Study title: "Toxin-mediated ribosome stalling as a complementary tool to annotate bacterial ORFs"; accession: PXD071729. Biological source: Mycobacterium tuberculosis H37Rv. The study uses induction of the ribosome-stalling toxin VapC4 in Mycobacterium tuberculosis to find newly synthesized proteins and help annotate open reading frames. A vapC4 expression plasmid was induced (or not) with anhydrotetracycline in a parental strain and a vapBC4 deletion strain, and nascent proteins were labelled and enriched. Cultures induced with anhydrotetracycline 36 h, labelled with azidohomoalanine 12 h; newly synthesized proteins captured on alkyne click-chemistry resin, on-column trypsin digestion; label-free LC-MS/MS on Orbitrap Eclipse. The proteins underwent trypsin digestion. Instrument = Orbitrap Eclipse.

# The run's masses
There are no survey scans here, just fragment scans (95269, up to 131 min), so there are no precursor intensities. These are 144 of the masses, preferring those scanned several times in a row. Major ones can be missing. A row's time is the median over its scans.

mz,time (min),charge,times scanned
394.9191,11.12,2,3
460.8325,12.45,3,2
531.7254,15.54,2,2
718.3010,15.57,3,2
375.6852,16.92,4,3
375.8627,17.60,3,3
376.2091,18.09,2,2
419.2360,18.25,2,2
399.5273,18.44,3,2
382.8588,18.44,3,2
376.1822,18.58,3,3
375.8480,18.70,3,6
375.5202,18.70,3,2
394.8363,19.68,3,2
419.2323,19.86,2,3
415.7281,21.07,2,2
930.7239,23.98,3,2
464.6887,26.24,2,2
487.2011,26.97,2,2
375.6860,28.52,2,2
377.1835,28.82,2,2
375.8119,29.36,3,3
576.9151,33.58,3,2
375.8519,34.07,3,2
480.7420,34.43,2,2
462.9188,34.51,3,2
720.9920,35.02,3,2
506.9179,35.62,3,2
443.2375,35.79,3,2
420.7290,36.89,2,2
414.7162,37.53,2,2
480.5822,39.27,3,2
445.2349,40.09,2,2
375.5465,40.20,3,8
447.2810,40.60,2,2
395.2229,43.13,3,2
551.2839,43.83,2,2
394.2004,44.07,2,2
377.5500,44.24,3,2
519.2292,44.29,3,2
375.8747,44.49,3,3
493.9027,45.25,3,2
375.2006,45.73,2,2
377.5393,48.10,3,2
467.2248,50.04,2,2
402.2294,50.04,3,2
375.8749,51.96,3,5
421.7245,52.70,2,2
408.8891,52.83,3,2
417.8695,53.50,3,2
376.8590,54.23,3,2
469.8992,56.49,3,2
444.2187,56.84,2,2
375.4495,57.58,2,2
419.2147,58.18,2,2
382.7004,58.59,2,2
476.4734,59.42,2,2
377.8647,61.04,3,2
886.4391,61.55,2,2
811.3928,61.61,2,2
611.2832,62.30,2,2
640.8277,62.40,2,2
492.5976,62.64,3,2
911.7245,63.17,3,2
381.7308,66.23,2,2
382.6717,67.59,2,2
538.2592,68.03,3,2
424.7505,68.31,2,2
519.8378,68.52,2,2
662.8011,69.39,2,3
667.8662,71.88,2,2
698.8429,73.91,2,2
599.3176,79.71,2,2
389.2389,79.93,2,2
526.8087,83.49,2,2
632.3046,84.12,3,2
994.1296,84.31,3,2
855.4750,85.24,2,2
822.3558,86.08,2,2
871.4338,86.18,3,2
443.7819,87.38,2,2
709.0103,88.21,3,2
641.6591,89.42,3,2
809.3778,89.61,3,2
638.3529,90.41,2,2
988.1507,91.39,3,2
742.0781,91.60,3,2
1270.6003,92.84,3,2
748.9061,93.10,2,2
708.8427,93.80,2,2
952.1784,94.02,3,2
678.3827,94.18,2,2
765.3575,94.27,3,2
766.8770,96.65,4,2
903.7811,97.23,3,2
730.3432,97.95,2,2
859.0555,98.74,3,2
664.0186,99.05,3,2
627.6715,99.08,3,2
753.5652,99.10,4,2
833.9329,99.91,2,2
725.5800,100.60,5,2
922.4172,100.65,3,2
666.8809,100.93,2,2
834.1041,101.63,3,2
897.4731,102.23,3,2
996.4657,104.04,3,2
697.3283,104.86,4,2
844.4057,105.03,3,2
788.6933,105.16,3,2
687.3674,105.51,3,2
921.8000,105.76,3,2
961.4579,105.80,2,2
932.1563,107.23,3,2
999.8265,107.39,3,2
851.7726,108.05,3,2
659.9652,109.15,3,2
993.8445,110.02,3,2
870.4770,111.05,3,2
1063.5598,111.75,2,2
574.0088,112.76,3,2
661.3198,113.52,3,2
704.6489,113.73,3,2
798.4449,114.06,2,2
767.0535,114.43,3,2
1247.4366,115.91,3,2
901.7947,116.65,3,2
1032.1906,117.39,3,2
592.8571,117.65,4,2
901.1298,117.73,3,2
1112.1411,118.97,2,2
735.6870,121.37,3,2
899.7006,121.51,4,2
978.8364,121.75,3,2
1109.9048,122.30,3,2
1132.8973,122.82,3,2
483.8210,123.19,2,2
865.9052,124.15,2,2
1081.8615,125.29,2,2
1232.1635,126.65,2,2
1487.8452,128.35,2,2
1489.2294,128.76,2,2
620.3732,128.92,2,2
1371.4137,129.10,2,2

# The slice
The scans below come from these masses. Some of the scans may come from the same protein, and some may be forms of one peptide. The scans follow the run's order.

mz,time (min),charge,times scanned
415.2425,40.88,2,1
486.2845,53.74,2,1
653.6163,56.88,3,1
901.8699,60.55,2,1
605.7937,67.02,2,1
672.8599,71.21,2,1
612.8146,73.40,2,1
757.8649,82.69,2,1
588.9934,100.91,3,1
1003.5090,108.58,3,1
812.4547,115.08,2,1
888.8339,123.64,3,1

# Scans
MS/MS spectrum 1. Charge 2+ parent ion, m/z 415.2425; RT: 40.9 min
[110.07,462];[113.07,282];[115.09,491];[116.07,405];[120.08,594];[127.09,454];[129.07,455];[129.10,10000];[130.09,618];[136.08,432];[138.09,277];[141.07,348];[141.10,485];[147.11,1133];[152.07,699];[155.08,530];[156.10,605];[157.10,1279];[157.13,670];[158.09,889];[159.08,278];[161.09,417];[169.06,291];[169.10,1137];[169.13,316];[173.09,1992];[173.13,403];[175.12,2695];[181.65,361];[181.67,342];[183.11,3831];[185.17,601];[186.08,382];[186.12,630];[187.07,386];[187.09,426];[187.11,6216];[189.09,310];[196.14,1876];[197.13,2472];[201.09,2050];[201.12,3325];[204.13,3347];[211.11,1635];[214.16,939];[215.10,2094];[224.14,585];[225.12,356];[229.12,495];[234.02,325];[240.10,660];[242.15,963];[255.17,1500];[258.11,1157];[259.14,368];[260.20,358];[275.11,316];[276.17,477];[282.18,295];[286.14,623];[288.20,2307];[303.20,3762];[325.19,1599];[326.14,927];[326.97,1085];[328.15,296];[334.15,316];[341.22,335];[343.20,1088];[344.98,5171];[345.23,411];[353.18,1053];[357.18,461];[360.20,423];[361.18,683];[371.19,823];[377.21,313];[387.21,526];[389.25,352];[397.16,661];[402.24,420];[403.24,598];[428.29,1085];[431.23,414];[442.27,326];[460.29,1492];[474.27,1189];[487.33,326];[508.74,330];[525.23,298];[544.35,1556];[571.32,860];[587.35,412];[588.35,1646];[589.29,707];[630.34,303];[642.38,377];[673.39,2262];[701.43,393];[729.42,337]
What it could be:
1) GVEGAIVGK - 99%
From: Phosphoribosyl isomerase A (priA, P9WMM5)
Fragment assignments: 129.10 a2; 130.09 y1-NH3; 147.11 y1; 157.10 b2; 186.12 y2-H2O; 187.11 y2-NH3; 204.13 y2; 240.10 internal-EGA-H2O; 242.15 internal-GAI; 258.11 internal-EGA; 286.14 b3; 303.20 y3; 341.22 internal-GAIV; 371.19 internal-EGAI; 487.33 y5; 544.35 y6; 673.39 y7
Probably co-isolated: NELLADR, charge 2, m/z 415.72; its peaks: 175.12 y1; 357.18 b3; 361.18 y3; 474.27 y4; 587.35 y5

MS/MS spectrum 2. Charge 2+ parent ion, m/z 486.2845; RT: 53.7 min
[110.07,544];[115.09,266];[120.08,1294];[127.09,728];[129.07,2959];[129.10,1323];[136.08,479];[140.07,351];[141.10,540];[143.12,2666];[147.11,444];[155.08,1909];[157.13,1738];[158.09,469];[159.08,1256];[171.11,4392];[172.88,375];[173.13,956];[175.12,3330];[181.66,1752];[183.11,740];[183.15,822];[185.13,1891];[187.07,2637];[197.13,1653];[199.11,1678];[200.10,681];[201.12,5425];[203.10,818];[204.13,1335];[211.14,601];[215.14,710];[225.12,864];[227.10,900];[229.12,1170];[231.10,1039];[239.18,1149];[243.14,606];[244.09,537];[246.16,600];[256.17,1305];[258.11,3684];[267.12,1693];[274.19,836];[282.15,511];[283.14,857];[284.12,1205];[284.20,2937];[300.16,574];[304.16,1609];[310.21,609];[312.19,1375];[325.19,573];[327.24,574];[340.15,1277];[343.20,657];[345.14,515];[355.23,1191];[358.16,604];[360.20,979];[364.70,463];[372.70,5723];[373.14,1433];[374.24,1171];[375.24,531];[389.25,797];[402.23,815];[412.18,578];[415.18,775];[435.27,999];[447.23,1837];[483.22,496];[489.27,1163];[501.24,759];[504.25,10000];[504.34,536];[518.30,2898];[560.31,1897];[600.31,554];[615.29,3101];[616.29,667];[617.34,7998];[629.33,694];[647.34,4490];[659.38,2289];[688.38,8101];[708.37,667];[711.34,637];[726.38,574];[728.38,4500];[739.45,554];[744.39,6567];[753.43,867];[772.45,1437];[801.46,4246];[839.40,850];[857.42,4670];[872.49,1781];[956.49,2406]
What it could be:
1) VALALGSGGAR - 99%
From: Uncharacterized NTE family protein Rv1063c (Rv1063c, P9WIY9)
Fragment assignments: 143.12 a2; 158.09 y1-NH3; 171.11 b2; 175.12 y1; 246.16 y2; 256.17 internal-ALA; 284.20 b3; 327.24 a4; 355.23 b4; 360.20 y4; 447.23 y5; 504.25 y6; 600.31 y7-NH3; 617.34 y7; 688.38 y8; 801.46 y9; 872.49 y10
Probably co-isolated: DLPEETLR, charge 2, m/z 486.75; its peaks: 229.12 b2; 389.25 y3; 518.30 y4; 647.34 y5; 744.39 y6

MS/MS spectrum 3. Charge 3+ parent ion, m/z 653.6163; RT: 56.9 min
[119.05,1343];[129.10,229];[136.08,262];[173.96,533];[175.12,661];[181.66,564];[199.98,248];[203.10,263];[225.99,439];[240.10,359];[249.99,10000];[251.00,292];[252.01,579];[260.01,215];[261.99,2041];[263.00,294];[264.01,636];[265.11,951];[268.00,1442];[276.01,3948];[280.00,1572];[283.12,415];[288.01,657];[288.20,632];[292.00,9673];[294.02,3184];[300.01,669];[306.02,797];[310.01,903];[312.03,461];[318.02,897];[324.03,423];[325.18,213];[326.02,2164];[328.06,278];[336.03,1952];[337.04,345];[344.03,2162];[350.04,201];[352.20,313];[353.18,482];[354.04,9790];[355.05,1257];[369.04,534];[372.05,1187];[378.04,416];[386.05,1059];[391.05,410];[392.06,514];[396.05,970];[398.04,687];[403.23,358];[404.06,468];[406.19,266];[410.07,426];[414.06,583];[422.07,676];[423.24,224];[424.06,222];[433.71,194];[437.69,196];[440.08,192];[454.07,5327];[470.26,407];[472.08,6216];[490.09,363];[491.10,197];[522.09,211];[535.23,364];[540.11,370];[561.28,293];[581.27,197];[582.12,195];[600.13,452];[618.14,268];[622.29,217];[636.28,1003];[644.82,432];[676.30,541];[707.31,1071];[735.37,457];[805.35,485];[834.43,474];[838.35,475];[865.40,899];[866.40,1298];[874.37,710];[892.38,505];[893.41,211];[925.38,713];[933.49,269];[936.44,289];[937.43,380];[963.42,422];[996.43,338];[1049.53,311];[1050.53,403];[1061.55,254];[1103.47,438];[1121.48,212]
What it could be:
1) RFAADDESAASMATEAC[+57.0215]R - 90%
From: Mycobacterial beta-ketoacyl-[acyl-carrier-protein] synthase III (fabH, P9WNG3)
Fragment assignments: 175.12 y1; 406.19 y3; 437.69 b8-H2O++; 535.23 y4; 561.28 b5; 636.28 y5; 676.30 b6; 707.31 y6; 805.35 b7; 838.35 y7; 874.37 b8-H2O; 892.38 b8; 925.38 y8; 963.42 b9; 996.43 y9; 1103.47 b11-H2O; 1121.48 b11

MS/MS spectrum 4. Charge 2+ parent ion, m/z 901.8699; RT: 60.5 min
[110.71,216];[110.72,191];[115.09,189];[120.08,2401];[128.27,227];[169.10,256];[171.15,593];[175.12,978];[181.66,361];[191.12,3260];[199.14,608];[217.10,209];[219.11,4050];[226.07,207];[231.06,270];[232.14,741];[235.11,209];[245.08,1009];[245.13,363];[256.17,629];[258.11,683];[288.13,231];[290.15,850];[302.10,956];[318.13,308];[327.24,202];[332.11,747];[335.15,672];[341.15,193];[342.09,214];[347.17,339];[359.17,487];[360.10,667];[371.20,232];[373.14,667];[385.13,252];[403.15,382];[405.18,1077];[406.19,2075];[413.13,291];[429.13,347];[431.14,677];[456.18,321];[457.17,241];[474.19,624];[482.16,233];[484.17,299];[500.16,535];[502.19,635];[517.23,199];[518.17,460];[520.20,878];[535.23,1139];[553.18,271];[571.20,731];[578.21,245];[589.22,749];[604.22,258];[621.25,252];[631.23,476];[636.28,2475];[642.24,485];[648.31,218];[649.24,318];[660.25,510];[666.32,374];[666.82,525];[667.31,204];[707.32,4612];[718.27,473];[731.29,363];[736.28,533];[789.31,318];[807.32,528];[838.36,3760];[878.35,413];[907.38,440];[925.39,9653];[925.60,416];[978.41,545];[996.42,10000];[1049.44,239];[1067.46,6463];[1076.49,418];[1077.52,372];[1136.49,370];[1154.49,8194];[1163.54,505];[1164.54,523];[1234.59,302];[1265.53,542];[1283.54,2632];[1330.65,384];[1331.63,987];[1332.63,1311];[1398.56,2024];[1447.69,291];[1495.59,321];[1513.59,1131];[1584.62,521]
Compared with scan 3, the neutral mass is about 156.10 Da lighter. The peaks in common include that scan's y1, y3, y4, y5, y6, y7, y8 and y9. Moved by the same mass: scan 3's b5 to 405.18 (b4 here), b6 to 520.20 (b5 here), b7 to 649.24 (b6 here), b8 to 736.28 (b7 here), b9 to 807.32 (b8 here).
What it could be:
1) FAADDESAASMATEAC[+57.0215]R - 99%
From: Mycobacterial beta-ketoacyl-[acyl-carrier-protein] synthase III (fabH, P9WNG3)
Fragment assignments: 120.08 Imm-F; 175.12 y1; 191.12 a2; 219.11 b2; 231.06 internal-DD; 245.08 internal-DE; 258.11 internal-AAD; 290.15 b3; 302.10 internal-ADD; 318.13 y2-NH3; 332.11 internal-DES; 335.15 y2; 342.09 internal-DDE-H2O; 360.10 internal-DDE; 373.14 internal-AADD; 405.18 b4; 406.19 y3; 431.14 internal-ADDE; 502.19 b5-H2O; 520.20 b5; 535.23 y4; 621.25 a6; 631.23 b6-H2O; 636.28 y5; 649.24 b6; 707.32 y6; 718.27 b7-H2O; 736.28 b7; 789.31 b8-H2O; 807.32 b8; 838.36 y7; 878.35 b9; 907.38 y8-H2O; 925.39 y8; 978.41 y9-H2O; 996.42 y9; 1049.44 y10-H2O; 1067.46 y10; 1136.49 y11-H2O; 1154.49 y11; 1265.53 y12-H2O; 1283.54 y12; 1398.56 y13; 1495.59 y14-H2O; 1513.59 y14; 1584.62 y15

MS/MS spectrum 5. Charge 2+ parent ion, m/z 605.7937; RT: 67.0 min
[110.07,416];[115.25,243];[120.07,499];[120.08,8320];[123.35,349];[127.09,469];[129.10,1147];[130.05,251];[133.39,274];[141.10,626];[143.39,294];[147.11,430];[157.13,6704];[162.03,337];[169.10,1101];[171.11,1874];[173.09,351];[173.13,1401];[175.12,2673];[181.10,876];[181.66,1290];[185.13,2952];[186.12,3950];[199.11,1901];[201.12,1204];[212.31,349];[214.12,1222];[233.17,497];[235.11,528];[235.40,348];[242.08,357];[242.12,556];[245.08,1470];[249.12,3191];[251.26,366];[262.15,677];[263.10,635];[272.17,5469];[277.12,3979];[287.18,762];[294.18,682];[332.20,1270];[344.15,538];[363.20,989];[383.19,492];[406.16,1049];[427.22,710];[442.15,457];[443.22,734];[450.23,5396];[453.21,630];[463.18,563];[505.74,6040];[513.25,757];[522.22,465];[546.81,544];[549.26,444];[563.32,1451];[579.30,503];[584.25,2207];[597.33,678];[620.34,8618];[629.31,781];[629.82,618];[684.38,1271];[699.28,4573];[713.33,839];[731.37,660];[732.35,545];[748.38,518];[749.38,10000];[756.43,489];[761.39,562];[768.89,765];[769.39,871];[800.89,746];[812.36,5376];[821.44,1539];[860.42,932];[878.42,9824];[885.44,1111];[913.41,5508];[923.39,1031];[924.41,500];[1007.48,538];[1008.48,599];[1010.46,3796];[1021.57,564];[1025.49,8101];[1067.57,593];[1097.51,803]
What it could be:
1) LSPTIDMYDR - 99%
From: Mycobacterial beta-ketoacyl-[acyl-carrier-protein] synthase III (fabH, P9WNG3)
Fragment assignments: 173.13 a2; 175.12 y1; 201.12 b2; 427.22 internal-PTID; 453.21 y3; 505.74 y8++; 584.25 y4; 699.28 y5; 812.36 y6; 913.41 y7; 1010.46 y8; 1097.51 y9

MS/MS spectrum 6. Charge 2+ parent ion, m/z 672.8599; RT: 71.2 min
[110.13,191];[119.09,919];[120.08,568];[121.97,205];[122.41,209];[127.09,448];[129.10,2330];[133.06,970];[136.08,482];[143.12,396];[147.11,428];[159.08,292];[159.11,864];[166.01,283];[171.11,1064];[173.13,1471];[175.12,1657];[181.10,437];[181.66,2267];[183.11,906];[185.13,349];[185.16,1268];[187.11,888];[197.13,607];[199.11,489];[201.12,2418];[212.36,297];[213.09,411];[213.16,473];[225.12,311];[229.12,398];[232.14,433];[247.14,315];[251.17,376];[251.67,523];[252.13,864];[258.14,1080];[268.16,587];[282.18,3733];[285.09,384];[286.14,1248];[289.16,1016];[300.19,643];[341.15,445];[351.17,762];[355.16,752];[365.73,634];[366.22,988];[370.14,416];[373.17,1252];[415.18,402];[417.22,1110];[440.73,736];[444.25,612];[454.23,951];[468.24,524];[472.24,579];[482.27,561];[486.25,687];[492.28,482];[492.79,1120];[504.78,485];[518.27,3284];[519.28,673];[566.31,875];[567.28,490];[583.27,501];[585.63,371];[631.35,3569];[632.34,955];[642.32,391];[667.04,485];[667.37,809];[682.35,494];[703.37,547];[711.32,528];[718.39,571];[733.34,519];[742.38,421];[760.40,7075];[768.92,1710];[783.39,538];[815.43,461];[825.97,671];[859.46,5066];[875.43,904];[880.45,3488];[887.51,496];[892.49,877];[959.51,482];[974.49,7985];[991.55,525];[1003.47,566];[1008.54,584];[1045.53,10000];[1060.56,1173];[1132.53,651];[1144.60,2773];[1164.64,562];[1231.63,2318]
What it could be:
1) ISVADVELTQGGR - 99%
From: Uncharacterized protein Rv0499 (Rv0499, P9WKT9)
Fragment assignments: 143.12 internal-VA-CO; 159.11 internal-SV-CO; 171.11 internal-VA; 173.13 a2; 175.12 y1; 183.11 b2-H2O; 187.11 internal-SV; 201.12 b2; 229.12 internal-VE; 232.14 y2; 258.14 internal-SVA; 282.18 b3-H2O; 286.14 internal-VAD; 289.16 y3; 300.19 b3; 373.17 internal-SVAD; 415.18 internal-ADVE; 417.22 y4; 468.24 b5-H2O; 472.24 internal-ELTQ; 486.25 b5; 518.27 y5; 631.35 y6; 742.38 y7-H2O; 760.40 y7; 859.46 y8; 974.49 y9; 1045.53 y10; 1144.60 y11; 1231.63 y12

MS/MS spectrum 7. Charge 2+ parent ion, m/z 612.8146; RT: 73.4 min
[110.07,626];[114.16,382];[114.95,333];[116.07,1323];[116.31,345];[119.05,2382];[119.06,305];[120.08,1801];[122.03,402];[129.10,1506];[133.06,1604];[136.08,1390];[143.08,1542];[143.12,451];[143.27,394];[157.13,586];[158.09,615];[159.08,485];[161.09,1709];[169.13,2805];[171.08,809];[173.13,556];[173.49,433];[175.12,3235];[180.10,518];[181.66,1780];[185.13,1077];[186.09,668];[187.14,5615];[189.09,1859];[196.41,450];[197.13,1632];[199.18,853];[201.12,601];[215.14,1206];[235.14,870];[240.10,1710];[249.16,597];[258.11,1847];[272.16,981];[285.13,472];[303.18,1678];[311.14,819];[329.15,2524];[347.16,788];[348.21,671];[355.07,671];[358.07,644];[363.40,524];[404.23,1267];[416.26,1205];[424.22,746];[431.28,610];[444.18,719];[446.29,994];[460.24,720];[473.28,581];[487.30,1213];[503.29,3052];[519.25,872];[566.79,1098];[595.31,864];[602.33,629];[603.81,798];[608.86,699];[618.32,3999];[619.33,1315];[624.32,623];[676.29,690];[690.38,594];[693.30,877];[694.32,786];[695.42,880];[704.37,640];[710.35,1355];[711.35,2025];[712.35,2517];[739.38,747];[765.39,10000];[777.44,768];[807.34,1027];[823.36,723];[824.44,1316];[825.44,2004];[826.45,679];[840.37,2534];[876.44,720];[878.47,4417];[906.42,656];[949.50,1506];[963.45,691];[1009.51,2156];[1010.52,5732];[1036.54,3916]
What it could be:
1) STSALFDVSAAR - 99%
From: Uncharacterized NTE family protein Rv1063c (Rv1063c, P9WIY9)
Fragment assignments: 120.08 Imm-F; 158.09 y1-NH3; 161.09 a2; 171.08 b2-H2O; 175.12 y1; 189.09 b2; 258.11 b3-H2O; 272.16 internal-SAL; 329.15 b4-H2O; 347.16 b4; 404.23 y4; 460.24 b5; 503.29 y5; 603.81 parent-H2O++; 618.32 y6; 765.39 y7; 878.47 y8; 949.50 y9; 1036.54 y10
Probably co-isolated: KVVVTKDETTIVEGAGDTDAIAGR, charge 4, m/z 612.08; its peaks: 303.18 y3; 416.26 y4; 487.30 y5; 602.33 y6

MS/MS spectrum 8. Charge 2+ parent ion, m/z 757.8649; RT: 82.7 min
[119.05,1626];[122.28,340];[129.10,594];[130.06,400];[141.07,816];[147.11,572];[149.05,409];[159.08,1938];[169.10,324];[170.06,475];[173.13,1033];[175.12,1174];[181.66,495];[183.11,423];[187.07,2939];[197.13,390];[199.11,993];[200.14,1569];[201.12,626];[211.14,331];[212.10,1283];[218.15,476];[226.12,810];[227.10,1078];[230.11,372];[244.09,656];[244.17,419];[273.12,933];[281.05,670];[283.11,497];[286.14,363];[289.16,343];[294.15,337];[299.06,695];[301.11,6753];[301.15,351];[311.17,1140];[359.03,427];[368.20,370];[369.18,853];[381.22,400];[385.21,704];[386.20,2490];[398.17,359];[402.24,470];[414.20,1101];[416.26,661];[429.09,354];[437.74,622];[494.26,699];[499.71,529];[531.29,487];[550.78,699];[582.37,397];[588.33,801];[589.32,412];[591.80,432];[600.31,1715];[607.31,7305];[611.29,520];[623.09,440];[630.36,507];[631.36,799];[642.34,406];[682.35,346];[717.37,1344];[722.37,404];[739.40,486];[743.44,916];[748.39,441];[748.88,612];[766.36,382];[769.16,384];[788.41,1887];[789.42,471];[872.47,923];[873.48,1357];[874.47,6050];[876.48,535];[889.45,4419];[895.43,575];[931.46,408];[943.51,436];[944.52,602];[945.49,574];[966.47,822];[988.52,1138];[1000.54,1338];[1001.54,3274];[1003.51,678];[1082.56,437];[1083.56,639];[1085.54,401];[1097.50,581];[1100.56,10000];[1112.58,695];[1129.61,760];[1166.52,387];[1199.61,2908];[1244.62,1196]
What it could be:
1) DAEPNVTAEWLNR - 99%
From: Uncharacterized NTE family protein Rv1063c (Rv1063c, P9WIY9)
Fragment assignments: 159.08 a2; 175.12 y1; 187.07 b2; 289.16 y2; 311.17 internal-PNV; 386.20 internal-NVTA; 402.24 y3; 588.33 y4; 591.80 y10-NH3++; 600.31 y10++; 717.37 y5; 788.41 y6; 889.45 y7; 988.52 y8; 1085.54 y9-NH3; 1199.61 y10

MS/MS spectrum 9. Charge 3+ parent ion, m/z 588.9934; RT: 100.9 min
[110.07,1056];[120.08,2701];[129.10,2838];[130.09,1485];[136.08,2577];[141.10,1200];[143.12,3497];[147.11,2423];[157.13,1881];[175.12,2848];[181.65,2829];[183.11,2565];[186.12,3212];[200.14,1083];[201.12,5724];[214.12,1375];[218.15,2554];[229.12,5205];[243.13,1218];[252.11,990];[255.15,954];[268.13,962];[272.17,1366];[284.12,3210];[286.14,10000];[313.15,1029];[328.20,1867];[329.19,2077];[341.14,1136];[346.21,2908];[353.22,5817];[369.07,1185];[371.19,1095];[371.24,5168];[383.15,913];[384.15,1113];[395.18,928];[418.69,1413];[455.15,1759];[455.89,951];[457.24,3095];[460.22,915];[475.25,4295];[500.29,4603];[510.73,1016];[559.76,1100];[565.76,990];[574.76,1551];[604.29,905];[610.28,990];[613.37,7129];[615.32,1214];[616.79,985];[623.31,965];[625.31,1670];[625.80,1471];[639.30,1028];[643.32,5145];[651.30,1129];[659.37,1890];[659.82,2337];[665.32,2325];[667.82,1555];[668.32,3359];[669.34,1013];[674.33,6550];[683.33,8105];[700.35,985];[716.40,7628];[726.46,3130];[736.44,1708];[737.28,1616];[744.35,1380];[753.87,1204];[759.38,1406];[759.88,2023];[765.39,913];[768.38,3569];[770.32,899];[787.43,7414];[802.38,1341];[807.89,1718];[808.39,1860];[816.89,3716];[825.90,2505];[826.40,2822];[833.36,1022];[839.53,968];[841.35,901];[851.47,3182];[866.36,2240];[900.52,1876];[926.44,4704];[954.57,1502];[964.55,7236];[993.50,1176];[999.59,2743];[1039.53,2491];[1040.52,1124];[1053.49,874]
What it could be:
1) HTLAGYPADLLIEVPR - 99%
From: Uncharacterized NTE family protein Rv1063c (Rv1063c, P9WIY9)
Fragment assignments: 110.07 Imm-H; 136.08 Imm-Y; 175.12 y1; 186.12 y3++; 255.15 y2-NH3; 272.17 y2; 284.12 internal-PAD; 371.24 y3; 500.29 y4; 613.37 y5; 625.31 b6-H2O; 643.32 b6; 726.46 y6; 839.53 y7; 926.44 b9; 954.57 y8; 1039.53 b10

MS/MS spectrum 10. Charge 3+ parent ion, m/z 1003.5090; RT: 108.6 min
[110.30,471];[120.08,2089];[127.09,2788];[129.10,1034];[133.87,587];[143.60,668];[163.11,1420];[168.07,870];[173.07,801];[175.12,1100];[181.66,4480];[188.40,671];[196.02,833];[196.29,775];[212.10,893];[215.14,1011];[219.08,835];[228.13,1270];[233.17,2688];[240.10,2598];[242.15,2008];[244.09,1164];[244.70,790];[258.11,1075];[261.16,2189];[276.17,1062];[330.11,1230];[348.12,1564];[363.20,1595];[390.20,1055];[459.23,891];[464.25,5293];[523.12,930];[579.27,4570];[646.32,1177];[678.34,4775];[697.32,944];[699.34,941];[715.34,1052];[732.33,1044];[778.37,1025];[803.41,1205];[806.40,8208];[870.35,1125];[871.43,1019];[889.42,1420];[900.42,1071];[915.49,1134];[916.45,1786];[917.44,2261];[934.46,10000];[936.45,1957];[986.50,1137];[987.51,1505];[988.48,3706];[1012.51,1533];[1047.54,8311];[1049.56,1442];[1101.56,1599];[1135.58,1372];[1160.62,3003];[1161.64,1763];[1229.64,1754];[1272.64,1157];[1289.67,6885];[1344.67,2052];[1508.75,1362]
What it could be: unknown

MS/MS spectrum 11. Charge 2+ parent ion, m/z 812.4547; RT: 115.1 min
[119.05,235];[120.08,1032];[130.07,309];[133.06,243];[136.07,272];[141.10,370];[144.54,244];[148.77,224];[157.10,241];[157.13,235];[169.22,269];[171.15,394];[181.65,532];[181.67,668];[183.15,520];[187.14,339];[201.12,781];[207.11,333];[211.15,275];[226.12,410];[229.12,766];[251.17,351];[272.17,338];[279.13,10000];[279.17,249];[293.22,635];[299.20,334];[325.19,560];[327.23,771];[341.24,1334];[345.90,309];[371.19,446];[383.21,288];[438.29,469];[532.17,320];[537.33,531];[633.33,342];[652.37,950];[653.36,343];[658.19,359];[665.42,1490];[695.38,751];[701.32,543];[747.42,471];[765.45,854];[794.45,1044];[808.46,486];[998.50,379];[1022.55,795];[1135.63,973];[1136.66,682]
What it could be:
1) DIVGPVAIEQLPIPY - 70%
From: Uncharacterized NTE family protein Rv1063c (Rv1063c, P9WIY9), if the peptide is right
Fragment assignments: 136.07 Imm-Y; 183.15 internal-LP-CO; 201.12 a2; 211.15 internal-LP; 229.12 b2; 279.13 y2; 325.19 internal-GPVA; 371.19 internal-IEQ; 652.37 b7; 765.45 b8; 1022.55 b10; 1135.63 b11

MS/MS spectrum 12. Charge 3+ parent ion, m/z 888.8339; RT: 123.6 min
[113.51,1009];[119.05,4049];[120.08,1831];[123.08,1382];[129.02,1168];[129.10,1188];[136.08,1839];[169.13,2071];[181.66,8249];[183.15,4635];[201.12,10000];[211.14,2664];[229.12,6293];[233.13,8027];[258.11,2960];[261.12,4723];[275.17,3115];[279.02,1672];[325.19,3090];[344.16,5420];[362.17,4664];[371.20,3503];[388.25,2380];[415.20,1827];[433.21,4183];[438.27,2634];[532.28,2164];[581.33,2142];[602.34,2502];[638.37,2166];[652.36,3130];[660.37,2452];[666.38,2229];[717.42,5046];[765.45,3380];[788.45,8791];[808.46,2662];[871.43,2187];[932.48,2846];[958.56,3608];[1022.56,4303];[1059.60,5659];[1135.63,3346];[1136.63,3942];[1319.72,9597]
What it could be:
1) DIVGPVAIEQLPIPYTAVATDLLAGK - 99%
From: Uncharacterized NTE family protein Rv1063c (Rv1063c, P9WIY9)
Fragment assignments: 129.10 y1-H2O; 136.08 Imm-Y; 183.15 internal-LP-CO; 201.12 a2; 211.14 internal-LP; 229.12 b2; 233.13 internal-PY-CO; 258.11 internal-EQ; 261.12 internal-PY; 275.17 y3; 325.19 internal-GPVA; 344.16 internal-PYT-H2O; 362.17 internal-PYT; 388.25 y4; 433.21 internal-PYTA; 532.28 internal-PYTAV; 581.33 b6; 652.36 b7; 660.37 y13++; 717.42 y7; 765.45 b8; 788.45 y8; 958.56 y10; 1022.56 b10; 1059.60 y11; 1135.63 b11; 1136.63 b11 isotope; 1319.72 y13

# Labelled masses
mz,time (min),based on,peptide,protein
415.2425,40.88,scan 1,GVEGAIVGK,priA
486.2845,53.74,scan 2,VALALGSGGAR,Rv1063c
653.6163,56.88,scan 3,RFAADDESAASMATEAC[+57.0215]R,fabH
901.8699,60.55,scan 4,FAADDESAASMATEAC[+57.0215]R,fabH
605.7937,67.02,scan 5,LSPTIDMYDR,fabH
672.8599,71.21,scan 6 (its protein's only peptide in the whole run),ISVADVELTQGGR,Rv0499 (rests on one peptide)
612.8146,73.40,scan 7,STSALFDVSAAR,Rv1063c
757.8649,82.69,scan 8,DAEPNVTAEWLNR,Rv1063c
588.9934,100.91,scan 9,HTLAGYPADLLIEVPR,Rv1063c
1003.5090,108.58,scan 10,not assigned,-
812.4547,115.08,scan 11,DIVGPVAIEQLPIPY (uncertain),"Rv1063c, if the peptide is right"
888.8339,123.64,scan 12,DIVGPVAIEQLPIPYTAVATDLLAGK,Rv1063c

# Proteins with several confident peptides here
- Scans 2, 7, 8, 9 and 12: 5 peptides of Uncharacterized NTE family protein Rv1063c (Rv1063c, P9WIY9). These scans cover residues 17-27, 106-131, 201-213, 217-228 and 302-317 of its 360 residues. Scan 11 may belong here too.
- Scans 3, 4 and 5: 3 peptides of Mycobacterial beta-ketoacyl-[acyl-carrier-protein] synthase III (fabH, P9WNG3). These scans cover residues 53-70 and 152-161 of its 335 residues.